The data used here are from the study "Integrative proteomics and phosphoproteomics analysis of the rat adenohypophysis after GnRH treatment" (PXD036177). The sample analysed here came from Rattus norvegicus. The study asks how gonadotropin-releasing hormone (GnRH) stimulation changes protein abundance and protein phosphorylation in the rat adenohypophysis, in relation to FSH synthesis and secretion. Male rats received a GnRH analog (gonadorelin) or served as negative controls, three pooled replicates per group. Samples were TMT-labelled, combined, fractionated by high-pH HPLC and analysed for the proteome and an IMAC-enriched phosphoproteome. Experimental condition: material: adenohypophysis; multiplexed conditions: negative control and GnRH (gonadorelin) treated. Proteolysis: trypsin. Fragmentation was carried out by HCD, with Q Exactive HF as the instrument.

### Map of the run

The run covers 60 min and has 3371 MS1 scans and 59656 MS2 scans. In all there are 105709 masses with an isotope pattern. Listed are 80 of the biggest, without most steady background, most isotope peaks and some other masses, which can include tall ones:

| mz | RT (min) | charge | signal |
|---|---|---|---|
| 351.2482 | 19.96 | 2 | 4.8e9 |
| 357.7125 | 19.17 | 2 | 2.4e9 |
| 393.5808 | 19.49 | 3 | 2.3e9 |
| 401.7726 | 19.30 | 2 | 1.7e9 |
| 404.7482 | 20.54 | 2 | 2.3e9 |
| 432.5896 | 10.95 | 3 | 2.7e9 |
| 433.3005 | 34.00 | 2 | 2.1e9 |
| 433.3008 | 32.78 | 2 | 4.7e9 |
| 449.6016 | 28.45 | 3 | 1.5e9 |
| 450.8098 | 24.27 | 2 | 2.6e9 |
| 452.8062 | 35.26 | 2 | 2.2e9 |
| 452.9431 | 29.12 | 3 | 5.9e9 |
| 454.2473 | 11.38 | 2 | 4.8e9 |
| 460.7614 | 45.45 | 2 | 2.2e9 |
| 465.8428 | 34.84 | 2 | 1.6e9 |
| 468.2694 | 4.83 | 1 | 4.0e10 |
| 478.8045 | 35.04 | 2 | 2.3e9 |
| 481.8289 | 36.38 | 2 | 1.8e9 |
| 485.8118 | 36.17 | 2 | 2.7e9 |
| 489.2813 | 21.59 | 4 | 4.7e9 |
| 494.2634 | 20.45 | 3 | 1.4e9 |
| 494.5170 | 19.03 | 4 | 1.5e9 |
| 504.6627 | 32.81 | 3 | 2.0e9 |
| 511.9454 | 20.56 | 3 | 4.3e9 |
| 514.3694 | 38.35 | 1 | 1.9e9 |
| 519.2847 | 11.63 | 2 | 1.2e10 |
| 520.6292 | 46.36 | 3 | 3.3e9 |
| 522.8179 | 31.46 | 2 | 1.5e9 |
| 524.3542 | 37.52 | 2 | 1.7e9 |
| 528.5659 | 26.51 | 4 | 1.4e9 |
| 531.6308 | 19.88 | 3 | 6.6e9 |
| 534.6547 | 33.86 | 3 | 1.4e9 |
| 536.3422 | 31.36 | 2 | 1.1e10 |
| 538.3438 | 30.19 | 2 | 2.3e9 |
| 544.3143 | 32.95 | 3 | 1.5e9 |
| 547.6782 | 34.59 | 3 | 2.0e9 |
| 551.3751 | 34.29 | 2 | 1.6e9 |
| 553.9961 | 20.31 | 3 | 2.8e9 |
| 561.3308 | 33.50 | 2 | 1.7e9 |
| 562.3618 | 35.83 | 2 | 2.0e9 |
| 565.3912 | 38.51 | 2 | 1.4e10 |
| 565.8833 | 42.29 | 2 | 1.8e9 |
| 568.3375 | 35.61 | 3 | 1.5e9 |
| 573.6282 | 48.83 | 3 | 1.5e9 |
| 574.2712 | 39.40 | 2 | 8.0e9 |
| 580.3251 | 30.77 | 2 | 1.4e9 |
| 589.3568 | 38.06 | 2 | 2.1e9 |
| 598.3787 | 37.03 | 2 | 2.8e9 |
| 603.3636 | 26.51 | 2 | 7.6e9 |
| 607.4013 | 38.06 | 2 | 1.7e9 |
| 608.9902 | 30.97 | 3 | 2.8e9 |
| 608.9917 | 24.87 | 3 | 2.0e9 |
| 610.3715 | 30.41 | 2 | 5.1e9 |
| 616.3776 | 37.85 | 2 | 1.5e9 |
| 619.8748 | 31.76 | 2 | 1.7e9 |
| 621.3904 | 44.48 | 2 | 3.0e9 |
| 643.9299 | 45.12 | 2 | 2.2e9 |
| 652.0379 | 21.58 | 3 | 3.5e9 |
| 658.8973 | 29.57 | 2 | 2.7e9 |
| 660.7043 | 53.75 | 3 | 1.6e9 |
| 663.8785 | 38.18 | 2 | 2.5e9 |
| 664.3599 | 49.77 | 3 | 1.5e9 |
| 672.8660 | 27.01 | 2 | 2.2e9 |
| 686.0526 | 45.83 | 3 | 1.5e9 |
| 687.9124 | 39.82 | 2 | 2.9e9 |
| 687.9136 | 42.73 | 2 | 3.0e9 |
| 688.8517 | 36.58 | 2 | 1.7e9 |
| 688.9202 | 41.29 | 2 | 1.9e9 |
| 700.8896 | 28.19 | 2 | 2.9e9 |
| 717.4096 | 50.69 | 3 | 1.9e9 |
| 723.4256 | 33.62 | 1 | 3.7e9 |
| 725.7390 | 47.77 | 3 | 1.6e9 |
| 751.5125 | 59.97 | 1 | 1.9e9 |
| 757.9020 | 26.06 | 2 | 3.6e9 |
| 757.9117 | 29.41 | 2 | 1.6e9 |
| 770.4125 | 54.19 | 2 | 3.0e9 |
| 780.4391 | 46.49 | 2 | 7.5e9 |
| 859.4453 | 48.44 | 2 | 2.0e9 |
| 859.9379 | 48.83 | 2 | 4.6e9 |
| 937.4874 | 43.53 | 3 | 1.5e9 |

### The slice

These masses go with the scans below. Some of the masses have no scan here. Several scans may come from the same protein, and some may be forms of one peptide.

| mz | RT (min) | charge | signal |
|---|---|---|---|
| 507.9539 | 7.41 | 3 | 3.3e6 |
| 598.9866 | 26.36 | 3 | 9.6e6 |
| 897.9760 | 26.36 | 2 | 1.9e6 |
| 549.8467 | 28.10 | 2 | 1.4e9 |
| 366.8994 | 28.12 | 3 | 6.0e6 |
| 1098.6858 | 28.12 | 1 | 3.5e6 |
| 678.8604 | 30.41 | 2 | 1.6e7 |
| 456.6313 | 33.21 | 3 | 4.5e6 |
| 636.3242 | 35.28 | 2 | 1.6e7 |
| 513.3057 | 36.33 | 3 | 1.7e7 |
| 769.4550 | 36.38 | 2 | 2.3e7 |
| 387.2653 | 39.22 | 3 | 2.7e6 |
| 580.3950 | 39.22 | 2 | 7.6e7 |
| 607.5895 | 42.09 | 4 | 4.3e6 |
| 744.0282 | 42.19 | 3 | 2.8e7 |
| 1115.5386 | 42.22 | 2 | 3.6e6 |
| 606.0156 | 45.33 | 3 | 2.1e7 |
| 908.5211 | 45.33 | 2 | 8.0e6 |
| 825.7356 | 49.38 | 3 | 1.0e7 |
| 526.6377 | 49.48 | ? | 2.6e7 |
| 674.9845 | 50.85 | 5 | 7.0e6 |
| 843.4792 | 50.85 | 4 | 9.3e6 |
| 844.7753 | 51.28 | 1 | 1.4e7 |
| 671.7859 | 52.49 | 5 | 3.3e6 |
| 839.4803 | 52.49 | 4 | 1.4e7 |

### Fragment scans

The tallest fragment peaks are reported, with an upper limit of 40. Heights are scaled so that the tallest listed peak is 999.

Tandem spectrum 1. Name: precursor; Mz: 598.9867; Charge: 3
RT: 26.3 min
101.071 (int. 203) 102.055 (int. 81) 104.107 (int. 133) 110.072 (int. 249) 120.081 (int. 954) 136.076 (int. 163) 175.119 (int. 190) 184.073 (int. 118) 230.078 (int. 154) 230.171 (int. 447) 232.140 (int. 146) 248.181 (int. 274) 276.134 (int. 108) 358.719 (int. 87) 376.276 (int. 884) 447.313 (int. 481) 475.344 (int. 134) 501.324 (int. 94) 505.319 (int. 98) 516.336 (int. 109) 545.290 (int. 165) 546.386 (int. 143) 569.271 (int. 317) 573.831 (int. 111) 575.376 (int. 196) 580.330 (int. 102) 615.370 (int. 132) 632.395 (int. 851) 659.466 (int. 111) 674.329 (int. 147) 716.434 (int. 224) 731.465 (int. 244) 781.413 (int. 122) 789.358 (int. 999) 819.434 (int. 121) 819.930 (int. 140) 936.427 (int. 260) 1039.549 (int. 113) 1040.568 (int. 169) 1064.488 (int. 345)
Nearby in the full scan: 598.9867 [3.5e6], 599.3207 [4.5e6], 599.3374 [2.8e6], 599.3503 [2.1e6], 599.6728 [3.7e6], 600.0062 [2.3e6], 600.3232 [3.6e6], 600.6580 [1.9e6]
Peak labels:
y1 +K(+229.16): 376.276
y2 +A: 447.313
y3 +Q: 575.376
y4 +G: 632.395
y5 +V: 731.465
b3 +(+229.16)-SNN: 545.290
b4 +E: 674.329
b5 +D: 789.358
b6 +F: 936.427
b7 +Q: 1064.488
y4-NH3: 615.370
int. FQ: 276.134
imm. Q: 101.071
imm. E: 102.055
imm. F: 120.081
whole tag: 230.171
Possible identities: {"(+229.16)-SNNEDFQVGQAK(+229.16)": "very high"}
Source protein: Transketolase (Tkt, P50137)

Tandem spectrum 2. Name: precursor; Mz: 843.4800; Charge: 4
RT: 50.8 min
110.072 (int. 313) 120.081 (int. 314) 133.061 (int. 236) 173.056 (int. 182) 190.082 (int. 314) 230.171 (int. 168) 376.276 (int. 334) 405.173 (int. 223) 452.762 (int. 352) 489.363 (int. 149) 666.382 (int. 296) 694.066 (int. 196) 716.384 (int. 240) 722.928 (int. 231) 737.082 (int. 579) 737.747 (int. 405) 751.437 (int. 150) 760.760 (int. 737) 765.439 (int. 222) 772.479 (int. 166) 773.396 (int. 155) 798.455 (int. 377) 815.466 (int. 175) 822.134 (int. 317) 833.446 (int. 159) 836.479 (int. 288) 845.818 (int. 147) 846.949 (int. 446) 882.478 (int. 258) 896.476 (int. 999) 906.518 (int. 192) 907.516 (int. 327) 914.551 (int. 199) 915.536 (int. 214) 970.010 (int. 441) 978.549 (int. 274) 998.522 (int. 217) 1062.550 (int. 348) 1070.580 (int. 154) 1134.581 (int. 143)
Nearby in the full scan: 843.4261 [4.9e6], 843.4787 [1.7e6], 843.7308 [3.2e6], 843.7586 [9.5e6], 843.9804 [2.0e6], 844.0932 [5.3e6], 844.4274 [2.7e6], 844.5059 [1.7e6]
Peak labels:
y1 +K(+229.16): 376.276
y2 +L: 489.363
y4 +EM(+15.99): 765.439
y5 +A: 836.479
y6 +A: 907.516
y7 +A: 978.549
b4²⁺: 452.762
b8²⁺: 666.382
b9²⁺ +I: 722.928
b10²⁺ +G: 751.437
b12²⁺ +AG: 815.466
b16³⁺: 694.066
b17³⁺ +E: 737.082
b18³⁺ +A: 760.760
b19³⁺ +L: 798.455
b20³⁺ +A: 822.134
b21³⁺ +A: 845.818
y5-CH4SO: 772.479
y7-CH4SO: 914.551
b14-H2O²⁺: 906.518
int. K(+229.16)DDQ: 716.384
imm. H: 110.072
whole tag: 230.171
Possible identities: {"(+229.16)-SK(+229.16)DDQVTVIGAGVTLHEALAAAEM(+15.99)LK(+229.16)": "very high"}
Source protein: Transketolase (Tkt, P50137)

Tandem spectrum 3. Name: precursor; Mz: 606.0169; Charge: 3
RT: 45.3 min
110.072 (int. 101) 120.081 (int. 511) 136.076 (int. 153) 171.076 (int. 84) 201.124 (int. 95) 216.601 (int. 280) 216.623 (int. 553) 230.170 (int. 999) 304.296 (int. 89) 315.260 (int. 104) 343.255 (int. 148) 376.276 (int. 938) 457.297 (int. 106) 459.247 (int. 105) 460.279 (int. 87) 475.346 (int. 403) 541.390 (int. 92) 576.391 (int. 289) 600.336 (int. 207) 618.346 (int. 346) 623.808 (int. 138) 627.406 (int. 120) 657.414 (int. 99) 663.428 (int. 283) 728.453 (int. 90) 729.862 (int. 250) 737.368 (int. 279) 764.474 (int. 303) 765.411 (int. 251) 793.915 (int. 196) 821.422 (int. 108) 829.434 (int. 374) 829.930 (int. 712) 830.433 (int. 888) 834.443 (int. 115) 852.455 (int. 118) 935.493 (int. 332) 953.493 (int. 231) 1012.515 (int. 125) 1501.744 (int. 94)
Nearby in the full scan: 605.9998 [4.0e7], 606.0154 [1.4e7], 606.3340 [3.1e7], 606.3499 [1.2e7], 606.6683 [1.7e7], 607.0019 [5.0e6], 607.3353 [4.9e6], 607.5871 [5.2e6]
Peak labels:
y1 +K(+229.16): 376.276
y2 +V: 475.346
y3 +T: 576.391
y4 +S: 663.428
y5 +T: 764.474
b2 +(+229.16)-VM: 460.279
b4 +GT: 618.346
b5 +F: 765.411
b6 +S: 852.455
b7 +T: 953.493
b6-H2O: 834.443
b7-H2O: 935.493
p-NH3³⁺: 600.336
int. TV: 201.124
imm. F: 120.081
whole tag: 230.170
Possible identities: {"(+229.16)-VMGTFSTVTSTVK(+229.16)": "very high"}
Source protein: Signal recognition particle receptor subunit alpha (Srpra, Q3KRC3)

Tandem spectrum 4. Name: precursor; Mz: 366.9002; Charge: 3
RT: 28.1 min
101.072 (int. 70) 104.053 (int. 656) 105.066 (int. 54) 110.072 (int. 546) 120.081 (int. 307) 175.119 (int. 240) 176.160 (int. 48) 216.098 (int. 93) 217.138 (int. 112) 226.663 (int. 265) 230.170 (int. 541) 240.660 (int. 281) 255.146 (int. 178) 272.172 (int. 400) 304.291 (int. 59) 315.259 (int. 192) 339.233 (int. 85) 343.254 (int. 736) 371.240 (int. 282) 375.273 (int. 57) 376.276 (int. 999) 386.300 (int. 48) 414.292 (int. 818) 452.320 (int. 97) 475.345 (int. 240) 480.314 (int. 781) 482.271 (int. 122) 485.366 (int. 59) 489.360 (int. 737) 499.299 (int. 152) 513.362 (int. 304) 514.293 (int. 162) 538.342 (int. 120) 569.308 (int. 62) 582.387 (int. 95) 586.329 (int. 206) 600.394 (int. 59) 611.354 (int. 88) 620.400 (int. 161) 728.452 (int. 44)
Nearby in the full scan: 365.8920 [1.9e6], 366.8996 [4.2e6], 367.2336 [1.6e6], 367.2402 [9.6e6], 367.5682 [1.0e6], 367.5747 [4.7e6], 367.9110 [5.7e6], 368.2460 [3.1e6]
Peak labels:
y1 +R: 175.119
y2 +P: 272.172
y3 +V: 371.240
y4 +Q: 499.299
y5 +S: 586.329
b1 +(+229.16)-L: 343.254
b2 +A: 414.292
b3 +V: 513.362
b4 +S: 600.394
b5 +Q: 728.452
y2-NH3: 255.146
y4-NH3: 482.271
y5-NH3: 569.308
b4-H2O: 582.387
a1: 315.259
a2: 386.300
a3: 485.366
imm. Q: 101.072
whole tag: 230.170
Possible identities: {"(+229.16)-LAVSQVPR": "very high"}
Source protein: Transketolase (Tkt, P50137)

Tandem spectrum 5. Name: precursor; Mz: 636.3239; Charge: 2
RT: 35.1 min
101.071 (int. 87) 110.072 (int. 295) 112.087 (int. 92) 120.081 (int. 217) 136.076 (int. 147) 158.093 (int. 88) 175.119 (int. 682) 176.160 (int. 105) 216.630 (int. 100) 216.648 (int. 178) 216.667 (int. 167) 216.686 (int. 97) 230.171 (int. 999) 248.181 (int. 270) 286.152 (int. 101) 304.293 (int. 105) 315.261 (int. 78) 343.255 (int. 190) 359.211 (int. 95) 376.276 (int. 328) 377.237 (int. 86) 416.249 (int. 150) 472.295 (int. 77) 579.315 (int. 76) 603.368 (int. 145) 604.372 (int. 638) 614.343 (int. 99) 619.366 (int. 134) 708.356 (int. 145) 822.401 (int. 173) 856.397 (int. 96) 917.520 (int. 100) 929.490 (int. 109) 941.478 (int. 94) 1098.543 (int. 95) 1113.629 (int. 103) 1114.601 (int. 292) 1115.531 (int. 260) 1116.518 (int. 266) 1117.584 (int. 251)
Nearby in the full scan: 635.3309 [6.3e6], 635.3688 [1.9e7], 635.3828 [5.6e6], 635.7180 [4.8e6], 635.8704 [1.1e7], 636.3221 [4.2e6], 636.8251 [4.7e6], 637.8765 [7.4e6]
Peak labels:
y1 +R: 175.119
y6: 856.397
b1 +(+229.16)-W: 416.249
b2 +Y: 579.315
b3 +E: 708.356
b4 +N: 822.401
y1-NH3: 158.093
y2-NH3: 286.152
imm. Q: 101.071
imm. R-NH3: 112.087
imm. F: 120.081
imm. Y: 136.076
whole tag: 230.171
Possible identities: {"(+229.16)-WYENFQR": "very high"}
Source protein: Protein Hikeshi (Hikeshi, Q5M808)

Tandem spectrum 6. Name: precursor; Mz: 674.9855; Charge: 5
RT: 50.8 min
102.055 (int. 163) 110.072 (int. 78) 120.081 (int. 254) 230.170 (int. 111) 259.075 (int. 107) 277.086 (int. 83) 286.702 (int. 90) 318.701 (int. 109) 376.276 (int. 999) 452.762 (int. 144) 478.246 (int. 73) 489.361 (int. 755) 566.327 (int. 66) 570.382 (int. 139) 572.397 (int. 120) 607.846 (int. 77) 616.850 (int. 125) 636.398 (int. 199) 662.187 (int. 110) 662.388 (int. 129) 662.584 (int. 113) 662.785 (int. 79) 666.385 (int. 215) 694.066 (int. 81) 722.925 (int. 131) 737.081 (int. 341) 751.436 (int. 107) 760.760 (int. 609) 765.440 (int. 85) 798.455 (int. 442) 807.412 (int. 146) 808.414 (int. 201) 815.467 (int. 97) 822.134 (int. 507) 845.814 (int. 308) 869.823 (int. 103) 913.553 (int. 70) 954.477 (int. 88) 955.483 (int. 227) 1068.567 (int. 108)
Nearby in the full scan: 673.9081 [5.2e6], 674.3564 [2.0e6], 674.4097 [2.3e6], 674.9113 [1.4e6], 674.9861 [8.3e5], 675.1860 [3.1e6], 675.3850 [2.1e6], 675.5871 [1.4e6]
Same neutral mass as scan 2, at another charge and at about the same time. The peaks in common include scan 2's b17³⁺, b18³⁺, b19³⁺, b20³⁺, b21³⁺, y1, y2 and y4.
Peak labels:
y1 +K(+229.16): 376.276
y2 +L: 489.361
y3 +M(+15.99): 636.398
y3²⁺: 318.701
y4 +E: 765.440
b4²⁺: 452.762
b6²⁺ +QV: 566.327
b7²⁺ +T: 616.850
b8²⁺ +V: 666.385
b9²⁺ +I: 722.925
b10²⁺ +G: 751.436
b12²⁺ +AG: 815.467
b16³⁺: 694.066
b17³⁺ +E: 737.081
b18³⁺ +A: 760.760
b19³⁺ +L: 798.455
b20³⁺ +A: 822.134
b21³⁺ +A: 845.814
y3-CH4SO: 572.397
y3-CH4SO²⁺: 286.702
b7-H2O²⁺: 607.846
p-CH4SO⁵⁺: 662.187
int. EM(+15.99)-H2O: 259.075
int. EM(+15.99): 277.086
imm. E: 102.055
imm. H: 110.072
whole tag: 230.170
p-CH4SO⁵⁺ 13C: 662.388
p-CH4SO⁵⁺ 13C2: 662.584
p-CH4SO⁵⁺ 13C3: 662.785
Possible identities: {"(+229.16)-SK(+229.16)DDQVTVIGAGVTLHEALAAAEM(+15.99)LK(+229.16)": "very high"}
Source protein: Transketolase (Tkt, P50137)

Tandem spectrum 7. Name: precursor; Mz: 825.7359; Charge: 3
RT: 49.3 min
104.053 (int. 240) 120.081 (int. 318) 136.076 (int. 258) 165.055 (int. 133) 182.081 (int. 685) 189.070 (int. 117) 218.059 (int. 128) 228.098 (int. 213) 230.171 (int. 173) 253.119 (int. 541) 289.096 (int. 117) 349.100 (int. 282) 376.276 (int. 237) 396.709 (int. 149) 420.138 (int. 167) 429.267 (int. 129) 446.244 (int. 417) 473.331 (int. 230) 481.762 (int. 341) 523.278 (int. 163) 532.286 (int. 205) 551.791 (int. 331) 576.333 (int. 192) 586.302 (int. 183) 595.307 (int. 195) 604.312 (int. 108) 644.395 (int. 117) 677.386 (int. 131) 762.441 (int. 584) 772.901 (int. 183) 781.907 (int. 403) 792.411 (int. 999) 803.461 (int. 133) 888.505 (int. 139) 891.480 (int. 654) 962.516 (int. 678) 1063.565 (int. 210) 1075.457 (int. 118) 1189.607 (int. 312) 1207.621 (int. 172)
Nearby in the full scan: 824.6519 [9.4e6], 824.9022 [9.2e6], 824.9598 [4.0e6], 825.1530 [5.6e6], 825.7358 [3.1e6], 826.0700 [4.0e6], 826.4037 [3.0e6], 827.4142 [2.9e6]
Peak labels:
y1 +Y: 182.081
y2 +A: 253.119
b2 +(+229.16)-QA: 429.267
b3 +F: 576.333
b4 +T: 677.386
b5 +D: 792.411
b6 +V: 891.480
b7 +A: 962.516
b8 +T: 1063.565
b10 +GS: 1207.621
b10-H2O: 1189.607
int. GM: 189.070
int. C(+57.02)G: 218.059
int. AC(+57.02)G: 289.096
int. C(+57.02)GM: 349.100
int. AC(+57.02)GM: 420.138
imm. M: 104.053
imm. F: 120.081
imm. Y: 136.076
whole tag: 230.171
Possible identities: {"(+229.16)-QAFTDVATGSLGQGLGAAC(+57.02)GMAY": "high"}
Source protein: Transketolase (Tkt, P50137)

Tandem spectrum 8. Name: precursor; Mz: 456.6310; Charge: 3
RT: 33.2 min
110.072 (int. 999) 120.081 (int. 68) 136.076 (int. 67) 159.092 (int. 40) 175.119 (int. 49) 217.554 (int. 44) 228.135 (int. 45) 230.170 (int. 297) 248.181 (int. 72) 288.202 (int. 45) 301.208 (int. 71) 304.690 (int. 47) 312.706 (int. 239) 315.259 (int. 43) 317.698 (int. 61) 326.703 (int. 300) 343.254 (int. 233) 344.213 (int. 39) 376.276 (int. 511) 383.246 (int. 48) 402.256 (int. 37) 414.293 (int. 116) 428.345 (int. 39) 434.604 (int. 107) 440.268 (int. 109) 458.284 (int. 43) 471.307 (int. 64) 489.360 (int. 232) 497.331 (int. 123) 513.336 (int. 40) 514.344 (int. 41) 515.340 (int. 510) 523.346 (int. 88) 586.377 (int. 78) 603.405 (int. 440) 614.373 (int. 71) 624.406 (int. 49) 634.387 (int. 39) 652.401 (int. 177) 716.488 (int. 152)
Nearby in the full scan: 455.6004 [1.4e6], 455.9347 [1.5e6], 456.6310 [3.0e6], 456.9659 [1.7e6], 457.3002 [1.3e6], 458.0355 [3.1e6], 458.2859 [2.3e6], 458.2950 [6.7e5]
Peak labels: none made
Possible identities: not identified

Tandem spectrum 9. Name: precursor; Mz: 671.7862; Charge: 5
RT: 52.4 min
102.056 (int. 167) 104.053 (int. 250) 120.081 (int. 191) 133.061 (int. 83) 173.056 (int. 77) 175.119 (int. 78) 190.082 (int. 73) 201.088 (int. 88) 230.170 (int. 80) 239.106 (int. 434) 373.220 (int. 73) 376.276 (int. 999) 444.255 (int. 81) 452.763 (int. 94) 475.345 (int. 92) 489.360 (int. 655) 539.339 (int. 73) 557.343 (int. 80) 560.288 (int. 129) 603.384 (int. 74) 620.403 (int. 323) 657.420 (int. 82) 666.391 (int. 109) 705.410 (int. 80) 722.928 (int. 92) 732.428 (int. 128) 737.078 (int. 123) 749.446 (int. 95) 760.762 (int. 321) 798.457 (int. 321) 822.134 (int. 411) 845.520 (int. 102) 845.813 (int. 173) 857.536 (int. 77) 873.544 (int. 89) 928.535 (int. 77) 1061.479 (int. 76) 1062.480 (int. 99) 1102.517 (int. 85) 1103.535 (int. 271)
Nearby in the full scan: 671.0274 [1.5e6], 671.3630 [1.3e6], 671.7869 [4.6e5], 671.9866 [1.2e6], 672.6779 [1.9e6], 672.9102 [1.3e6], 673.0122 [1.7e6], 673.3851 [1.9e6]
Compared with scan 2, the neutral mass is about 16.00 Da lighter. The peaks in common include scan 2's b9²⁺, b17³⁺, b18³⁺, b19³⁺, b20³⁺, b21³⁺, y1 and y2. Moved by the same mass: scan 2's y4 to 749.446.
Peak labels:
y1 +K(+229.16): 376.276
y2 +L: 489.360
y3 +M: 620.403
y4 +E: 749.446
b4²⁺: 452.763
b8²⁺: 666.391
b9²⁺ +I: 722.928
b17³⁺: 737.078
b18³⁺ +A: 760.762
b19³⁺ +L: 798.457
b20³⁺ +A: 822.134
b21³⁺ +A: 845.813
b4-NH3²⁺: 444.255
int. EA: 201.088
imm. E: 102.056
imm. M: 104.053
whole tag: 230.170
Possible identities: {"(+229.16)-SK(+229.16)DDQVTVIGAGVTLHEALAAAEMLK(+229.16)": "high"}
Source protein: Transketolase (Tkt, P50137)

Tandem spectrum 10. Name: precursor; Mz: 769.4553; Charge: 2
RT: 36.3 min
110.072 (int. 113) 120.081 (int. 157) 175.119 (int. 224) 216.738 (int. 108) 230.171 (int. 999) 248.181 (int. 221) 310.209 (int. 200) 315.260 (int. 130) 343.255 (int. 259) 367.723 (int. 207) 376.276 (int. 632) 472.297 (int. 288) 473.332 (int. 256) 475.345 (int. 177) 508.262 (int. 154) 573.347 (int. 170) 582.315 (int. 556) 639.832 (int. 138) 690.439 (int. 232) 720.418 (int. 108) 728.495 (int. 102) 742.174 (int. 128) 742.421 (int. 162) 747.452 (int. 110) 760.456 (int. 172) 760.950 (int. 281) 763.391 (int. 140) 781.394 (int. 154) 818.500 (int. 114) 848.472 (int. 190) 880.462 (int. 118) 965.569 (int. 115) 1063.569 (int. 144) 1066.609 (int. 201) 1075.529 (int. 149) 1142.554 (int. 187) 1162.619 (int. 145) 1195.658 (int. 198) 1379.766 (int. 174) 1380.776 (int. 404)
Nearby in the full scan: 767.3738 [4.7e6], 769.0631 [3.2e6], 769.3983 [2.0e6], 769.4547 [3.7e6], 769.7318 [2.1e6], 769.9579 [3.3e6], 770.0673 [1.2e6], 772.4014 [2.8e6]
Peak labels:
y1 +K(+229.16): 376.276
y2 +V: 475.345
y4 +SQ: 690.439
y5 +Q: 818.500
y6 +F: 965.569
y7 +T: 1066.609
y8 +E: 1195.658
b1 +(+229.16)-L: 343.255
b2 +E: 472.297
b3 +T: 573.347
b4 +F: 720.418
b5 +Q: 848.472
b7 +SQ: 1063.569
b8 +V: 1162.619
a1: 315.260
p-H2O²⁺: 760.456
p-NH3²⁺: 760.950
imm. F: 120.081
whole tag: 230.171
Possible identities: {"(+229.16)-LETFQSQVK(+229.16)": "very high"}
Source protein: DnaJ homolog subfamily C member 10 (Dnajc10, Q498R3)

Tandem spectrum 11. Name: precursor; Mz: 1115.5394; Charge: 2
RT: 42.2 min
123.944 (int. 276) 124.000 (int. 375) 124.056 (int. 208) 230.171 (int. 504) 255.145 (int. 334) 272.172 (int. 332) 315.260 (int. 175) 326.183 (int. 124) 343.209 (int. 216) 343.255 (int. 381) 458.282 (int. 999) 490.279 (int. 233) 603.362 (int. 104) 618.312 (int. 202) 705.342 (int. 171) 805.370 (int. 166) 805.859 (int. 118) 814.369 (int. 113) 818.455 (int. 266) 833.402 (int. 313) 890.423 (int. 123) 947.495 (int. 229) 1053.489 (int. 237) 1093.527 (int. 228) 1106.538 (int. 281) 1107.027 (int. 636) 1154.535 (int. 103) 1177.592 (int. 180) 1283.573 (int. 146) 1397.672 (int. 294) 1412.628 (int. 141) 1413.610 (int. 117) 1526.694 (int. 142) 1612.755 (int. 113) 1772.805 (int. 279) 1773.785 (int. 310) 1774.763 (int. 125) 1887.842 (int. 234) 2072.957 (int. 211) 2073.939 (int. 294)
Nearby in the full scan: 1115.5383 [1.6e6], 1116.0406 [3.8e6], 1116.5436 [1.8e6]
Peak labels:
y2 +PR: 272.172
y3 +A: 343.209
y4 +F: 490.279
y5 +I: 603.362
y7 +NT: 818.455
y8 +E: 947.495
y10 +TE: 1177.592
y12 +GY: 1397.672
y14 +SQ: 1612.755
y15 +C(+57.02): 1772.805
b1 +(+229.16)-L: 343.255
b2 +D: 458.282
b3 +C(+57.02): 618.312
b4 +S: 705.342
b5 +Q: 833.402
b6 +G: 890.423
b7 +Y: 1053.489
b8 +T: 1154.535
b9 +E: 1283.573
b10 +E: 1412.628
y2-NH3: 255.145
y3-NH3: 326.183
a1: 315.260
p-H2O²⁺: 1106.538
p-NH3²⁺: 1107.027
whole tag: 230.171
Possible identities: {"(+229.16)-LDC(+57.02)SQGYTEENTIFAPR": "very high"}
Source protein: RGD1562502 protein (RGD1562502, B2RYV5)

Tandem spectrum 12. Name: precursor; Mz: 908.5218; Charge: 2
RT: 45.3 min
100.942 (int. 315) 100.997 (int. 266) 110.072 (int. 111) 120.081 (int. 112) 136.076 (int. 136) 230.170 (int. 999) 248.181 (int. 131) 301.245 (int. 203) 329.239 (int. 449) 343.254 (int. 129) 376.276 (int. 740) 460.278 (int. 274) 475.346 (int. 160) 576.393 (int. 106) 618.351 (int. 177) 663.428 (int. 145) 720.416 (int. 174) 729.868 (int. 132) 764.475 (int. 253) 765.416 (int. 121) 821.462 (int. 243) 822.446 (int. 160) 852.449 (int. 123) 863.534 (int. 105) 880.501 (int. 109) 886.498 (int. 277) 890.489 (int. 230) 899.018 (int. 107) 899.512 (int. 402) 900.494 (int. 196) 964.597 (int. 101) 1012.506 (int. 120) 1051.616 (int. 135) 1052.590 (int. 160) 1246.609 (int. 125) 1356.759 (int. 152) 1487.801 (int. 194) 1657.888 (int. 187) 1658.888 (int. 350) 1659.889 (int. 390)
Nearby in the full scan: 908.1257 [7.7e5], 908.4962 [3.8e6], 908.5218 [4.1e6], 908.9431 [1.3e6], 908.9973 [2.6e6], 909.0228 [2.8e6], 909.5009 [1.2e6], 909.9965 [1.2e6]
Same neutral mass as scan 3, in a different charge state and at about the same time. The peaks in common include that scan's b4, b5, b6, y1, y2, y3, y4 and y5.
Peak labels:
y1 +K(+229.16): 376.276
y2 +V: 475.346
y3 +T: 576.393
y4 +S: 663.428
y5 +T: 764.475
y6 +V: 863.534
y7 +T: 964.597
y8 +S: 1051.616
y11 +GTF: 1356.759
y12 +M: 1487.801
b1 +(+229.16)-V: 329.239
b2 +M: 460.278
b4 +GT: 618.351
b5 +F: 765.416
b6 +S: 852.449
a1: 301.245
p-H2O²⁺: 899.512
imm. F: 120.081
whole tag: 230.170
Possible identities: {"(+229.16)-VMGTFSTVTSTVK(+229.16)": "very high"}
Source protein: Signal recognition particle receptor subunit alpha (Srpra, Q3KRC3)

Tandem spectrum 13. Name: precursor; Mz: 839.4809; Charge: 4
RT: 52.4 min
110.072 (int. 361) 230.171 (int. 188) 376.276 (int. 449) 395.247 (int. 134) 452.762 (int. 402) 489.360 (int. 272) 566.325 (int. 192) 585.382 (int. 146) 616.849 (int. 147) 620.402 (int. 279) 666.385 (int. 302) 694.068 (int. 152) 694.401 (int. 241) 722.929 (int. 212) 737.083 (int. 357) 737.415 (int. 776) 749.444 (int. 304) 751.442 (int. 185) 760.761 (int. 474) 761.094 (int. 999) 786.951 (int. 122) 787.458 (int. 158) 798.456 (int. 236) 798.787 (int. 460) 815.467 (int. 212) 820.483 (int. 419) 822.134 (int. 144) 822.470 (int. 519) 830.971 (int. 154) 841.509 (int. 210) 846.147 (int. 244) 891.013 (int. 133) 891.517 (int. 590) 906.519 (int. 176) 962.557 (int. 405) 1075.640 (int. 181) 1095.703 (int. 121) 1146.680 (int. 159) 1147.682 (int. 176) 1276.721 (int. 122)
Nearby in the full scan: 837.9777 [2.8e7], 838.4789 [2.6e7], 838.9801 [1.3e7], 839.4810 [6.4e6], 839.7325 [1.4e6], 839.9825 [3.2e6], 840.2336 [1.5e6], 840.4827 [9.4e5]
The same neutral mass as scan 9, in a different charge state and at about the same time. The peaks in common include scan 9's b17³⁺, b18³⁺, b19³⁺, b20³⁺, y1, y2, y3 and y4.
Peak labels:
y1 +K(+229.16): 376.276
y2 +L: 489.360
y3 +M: 620.402
y4 +E: 749.444
y5 +A: 820.483
y6 +A: 891.517
y7 +A: 962.557
y8 +L: 1075.640
y9 +A: 1146.680
b3²⁺ +(+229.16)-SK(+229.16)D: 395.247
b4²⁺ +D: 452.762
b6²⁺ +QV: 566.325
b7²⁺ +T: 616.849
b8²⁺ +V: 666.385
b9²⁺ +I: 722.929
b10²⁺ +G: 751.442
b11²⁺ +A: 786.951
b12²⁺ +G: 815.467
b16³⁺: 694.068
b17³⁺ +E: 737.083
b18³⁺ +A: 760.761
b19³⁺ +L: 798.456
b20³⁺ +A: 822.134
b14-H2O²⁺: 906.519
imm. H: 110.072
whole tag: 230.171
b16³⁺ 13C: 694.401
b17³⁺ 13C: 737.415
b18³⁺ 13C: 761.094
b11²⁺ 13C: 787.458
b19³⁺ 13C: 798.787
y9 13C: 1147.682
Possible identities: {"(+229.16)-SK(+229.16)DDQVTVIGAGVTLHEALAAAEMLK(+229.16)": "very high"}
Source protein: Transketolase (Tkt, P50137)

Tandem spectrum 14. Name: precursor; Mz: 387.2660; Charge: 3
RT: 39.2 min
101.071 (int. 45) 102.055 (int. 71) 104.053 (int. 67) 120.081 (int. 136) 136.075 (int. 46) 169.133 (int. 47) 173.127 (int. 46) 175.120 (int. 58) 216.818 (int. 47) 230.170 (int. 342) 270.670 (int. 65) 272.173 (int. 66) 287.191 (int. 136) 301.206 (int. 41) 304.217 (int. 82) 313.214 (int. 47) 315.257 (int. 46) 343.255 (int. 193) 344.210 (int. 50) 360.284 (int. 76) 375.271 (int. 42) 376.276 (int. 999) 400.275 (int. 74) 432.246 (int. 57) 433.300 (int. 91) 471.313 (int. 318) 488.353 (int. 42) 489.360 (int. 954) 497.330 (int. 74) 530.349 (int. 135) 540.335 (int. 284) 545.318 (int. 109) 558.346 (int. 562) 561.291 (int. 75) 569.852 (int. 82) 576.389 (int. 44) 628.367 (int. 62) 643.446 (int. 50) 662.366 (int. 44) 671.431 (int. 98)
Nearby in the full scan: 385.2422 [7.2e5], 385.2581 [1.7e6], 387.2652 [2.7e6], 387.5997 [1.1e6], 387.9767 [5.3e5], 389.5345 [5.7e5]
Peak labels:
y1 +K(+229.16): 376.276
y2 +I: 489.360
b1 +(+229.16)-I: 343.255
b3 +AG: 471.313
b4 +S: 558.346
b5 +I: 671.431
b4-H2O: 540.335
a1: 315.257
a4: 530.349
whole tag: 230.170
Possible identities: {"(+229.16)-IAGSIIK(+229.16)": "high"}
Source protein: Fibrous sheath-interacting protein 2 (Fsip2, A0ABK0LHF7)

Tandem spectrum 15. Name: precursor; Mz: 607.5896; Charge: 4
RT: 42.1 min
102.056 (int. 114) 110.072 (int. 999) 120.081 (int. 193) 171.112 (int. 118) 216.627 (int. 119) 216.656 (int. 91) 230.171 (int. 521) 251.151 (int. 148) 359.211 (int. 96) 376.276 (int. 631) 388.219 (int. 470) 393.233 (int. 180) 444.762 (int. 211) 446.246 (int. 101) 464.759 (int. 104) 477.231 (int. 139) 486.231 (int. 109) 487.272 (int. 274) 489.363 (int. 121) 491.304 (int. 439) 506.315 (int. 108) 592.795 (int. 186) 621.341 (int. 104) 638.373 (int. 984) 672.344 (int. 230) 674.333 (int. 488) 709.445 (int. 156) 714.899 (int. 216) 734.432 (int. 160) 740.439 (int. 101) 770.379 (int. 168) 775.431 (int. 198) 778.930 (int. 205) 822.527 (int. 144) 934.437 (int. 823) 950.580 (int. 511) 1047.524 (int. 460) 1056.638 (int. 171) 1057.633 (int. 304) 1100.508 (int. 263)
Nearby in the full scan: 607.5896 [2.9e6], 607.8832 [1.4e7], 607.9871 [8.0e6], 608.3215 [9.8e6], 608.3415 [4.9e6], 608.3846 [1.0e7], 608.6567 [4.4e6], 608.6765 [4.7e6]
Peak labels:
y1 +K(+229.16): 376.276
y10²⁺: 714.899
y12²⁺ +GA: 778.930
b3 +(+229.16)-DYL: 621.341
b4 +L: 734.432
b6²⁺ +HG: 464.759
imm. E: 102.056
imm. H: 110.072
whole tag: 230.171
Possible identities: {"(+229.16)-DYLLHGAPGEIREELEK(+229.16)": "high"}
Source protein: Divergent protein kinase domain 1A (Dipk1a, B2RYE8)
Apparently also in the isolation window: (+229.16)-ESPEFDLHFDK(+229.16), charge 3, m/z 607.99; its peaks: b2 446.246, y2 491.304, y3 638.373, b4 672.344, y4 775.431, b6 934.437, b7 1047.524

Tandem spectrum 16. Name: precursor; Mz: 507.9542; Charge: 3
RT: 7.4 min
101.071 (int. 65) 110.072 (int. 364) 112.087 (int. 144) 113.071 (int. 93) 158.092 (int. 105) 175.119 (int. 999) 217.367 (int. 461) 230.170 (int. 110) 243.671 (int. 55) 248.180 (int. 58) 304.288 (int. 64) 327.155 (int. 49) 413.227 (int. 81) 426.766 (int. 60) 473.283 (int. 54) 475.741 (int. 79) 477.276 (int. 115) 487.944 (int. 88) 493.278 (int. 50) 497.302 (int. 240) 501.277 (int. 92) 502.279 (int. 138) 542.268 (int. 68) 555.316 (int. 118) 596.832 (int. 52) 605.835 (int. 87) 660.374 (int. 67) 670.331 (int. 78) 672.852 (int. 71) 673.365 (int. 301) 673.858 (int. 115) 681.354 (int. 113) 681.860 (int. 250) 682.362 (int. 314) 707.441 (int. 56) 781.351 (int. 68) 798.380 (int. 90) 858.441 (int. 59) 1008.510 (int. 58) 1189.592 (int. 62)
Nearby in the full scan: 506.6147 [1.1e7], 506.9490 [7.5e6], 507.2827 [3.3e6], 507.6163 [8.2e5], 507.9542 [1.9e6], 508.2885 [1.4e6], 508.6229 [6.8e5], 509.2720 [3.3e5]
Peak labels:
y1 +R: 175.119
y3 +TH: 413.227
y4 +E: 542.268
y5 +Q: 670.331
y6 +Q: 798.380
y8 +PL: 1008.510
b5²⁺: 426.766
b7²⁺ +QE: 555.316
b8²⁺ +T: 605.835
y1-NH3: 158.092
y5-NH3²⁺: 327.155
y6-NH3: 781.351
b2-NH3: 497.302
b4-NH3: 707.441
b8-H2O²⁺: 596.832
p-NH3³⁺: 502.279
imm. Q: 101.071
imm. H: 110.072
imm. R-NH3: 112.087
whole tag: 230.170
Possible identities: {"(+229.16)-RQPLQQETHR": "very high"}
Source protein: Follistatin-like 4 (Fstl4, A0A8I5ZYD0)

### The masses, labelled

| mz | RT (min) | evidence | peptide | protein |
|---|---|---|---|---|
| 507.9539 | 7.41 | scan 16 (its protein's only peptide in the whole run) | (+229.16)-RQPLQQETHR | Fstl4 (rests on one peptide) |
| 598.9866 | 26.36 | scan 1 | (+229.16)-SNNEDFQVGQAK(+229.16) | Tkt |
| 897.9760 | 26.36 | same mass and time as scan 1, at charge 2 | (+229.16)-SNNEDFQVGQAK(+229.16) | Tkt |
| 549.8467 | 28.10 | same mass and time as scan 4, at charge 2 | (+229.16)-LAVSQVPR | Tkt |
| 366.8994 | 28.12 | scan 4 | (+229.16)-LAVSQVPR | Tkt |
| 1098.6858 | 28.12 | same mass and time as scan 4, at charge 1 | (+229.16)-LAVSQVPR | Tkt |
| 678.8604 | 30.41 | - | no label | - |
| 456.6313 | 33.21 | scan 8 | no label | - |
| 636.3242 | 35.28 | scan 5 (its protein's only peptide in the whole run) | (+229.16)-WYENFQR | Hikeshi (rests on one peptide) |
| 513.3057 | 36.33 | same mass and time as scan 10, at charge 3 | (+229.16)-LETFQSQVK(+229.16) | Dnajc10 |
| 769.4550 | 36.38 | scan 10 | (+229.16)-LETFQSQVK(+229.16) | Dnajc10 |
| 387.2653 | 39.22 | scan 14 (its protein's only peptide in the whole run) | (+229.16)-IAGSIIK(+229.16) | Fsip2 (rests on one peptide) |
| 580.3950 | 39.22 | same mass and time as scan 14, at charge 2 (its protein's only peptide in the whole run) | (+229.16)-IAGSIIK(+229.16) | Fsip2 (rests on one peptide) |
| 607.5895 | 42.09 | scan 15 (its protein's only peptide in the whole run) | (+229.16)-DYLLHGAPGEIREELEK(+229.16) | Dipk1a (rests on one peptide) |
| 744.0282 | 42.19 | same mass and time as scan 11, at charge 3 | (+229.16)-LDC(+57.02)SQGYTEENTIFAPR | RGD1562502 protein (B2RYV5) |
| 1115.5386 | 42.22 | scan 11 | (+229.16)-LDC(+57.02)SQGYTEENTIFAPR | RGD1562502 protein (B2RYV5) |
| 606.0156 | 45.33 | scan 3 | (+229.16)-VMGTFSTVTSTVK(+229.16) | Srpra |
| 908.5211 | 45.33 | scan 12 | (+229.16)-VMGTFSTVTSTVK(+229.16) | Srpra |
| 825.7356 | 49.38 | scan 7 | (+229.16)-QAFTDVATGSLGQGLGAAC(+57.02)GMAY | Tkt |
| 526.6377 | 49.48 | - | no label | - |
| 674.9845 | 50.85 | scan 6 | (+229.16)-SK(+229.16)DDQVTVIGAGVTLHEALAAAEM(+15.99)LK(+229.16) | Tkt |
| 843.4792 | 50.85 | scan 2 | (+229.16)-SK(+229.16)DDQVTVIGAGVTLHEALAAAEM(+15.99)LK(+229.16) | Tkt |
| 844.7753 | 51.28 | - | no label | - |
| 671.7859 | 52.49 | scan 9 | (+229.16)-SK(+229.16)DDQVTVIGAGVTLHEALAAAEMLK(+229.16) | Tkt |
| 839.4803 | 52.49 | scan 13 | (+229.16)-SK(+229.16)DDQVTVIGAGVTLHEALAAAEMLK(+229.16) | Tkt |

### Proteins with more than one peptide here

- Scans 1, 2, 4, 6, 7, 9 and 13: 4 peptides of Transketolase (Tkt, P50137). These scans cover residues 115-137, 482-493, 498-523 and 587-594 of its 623 residues.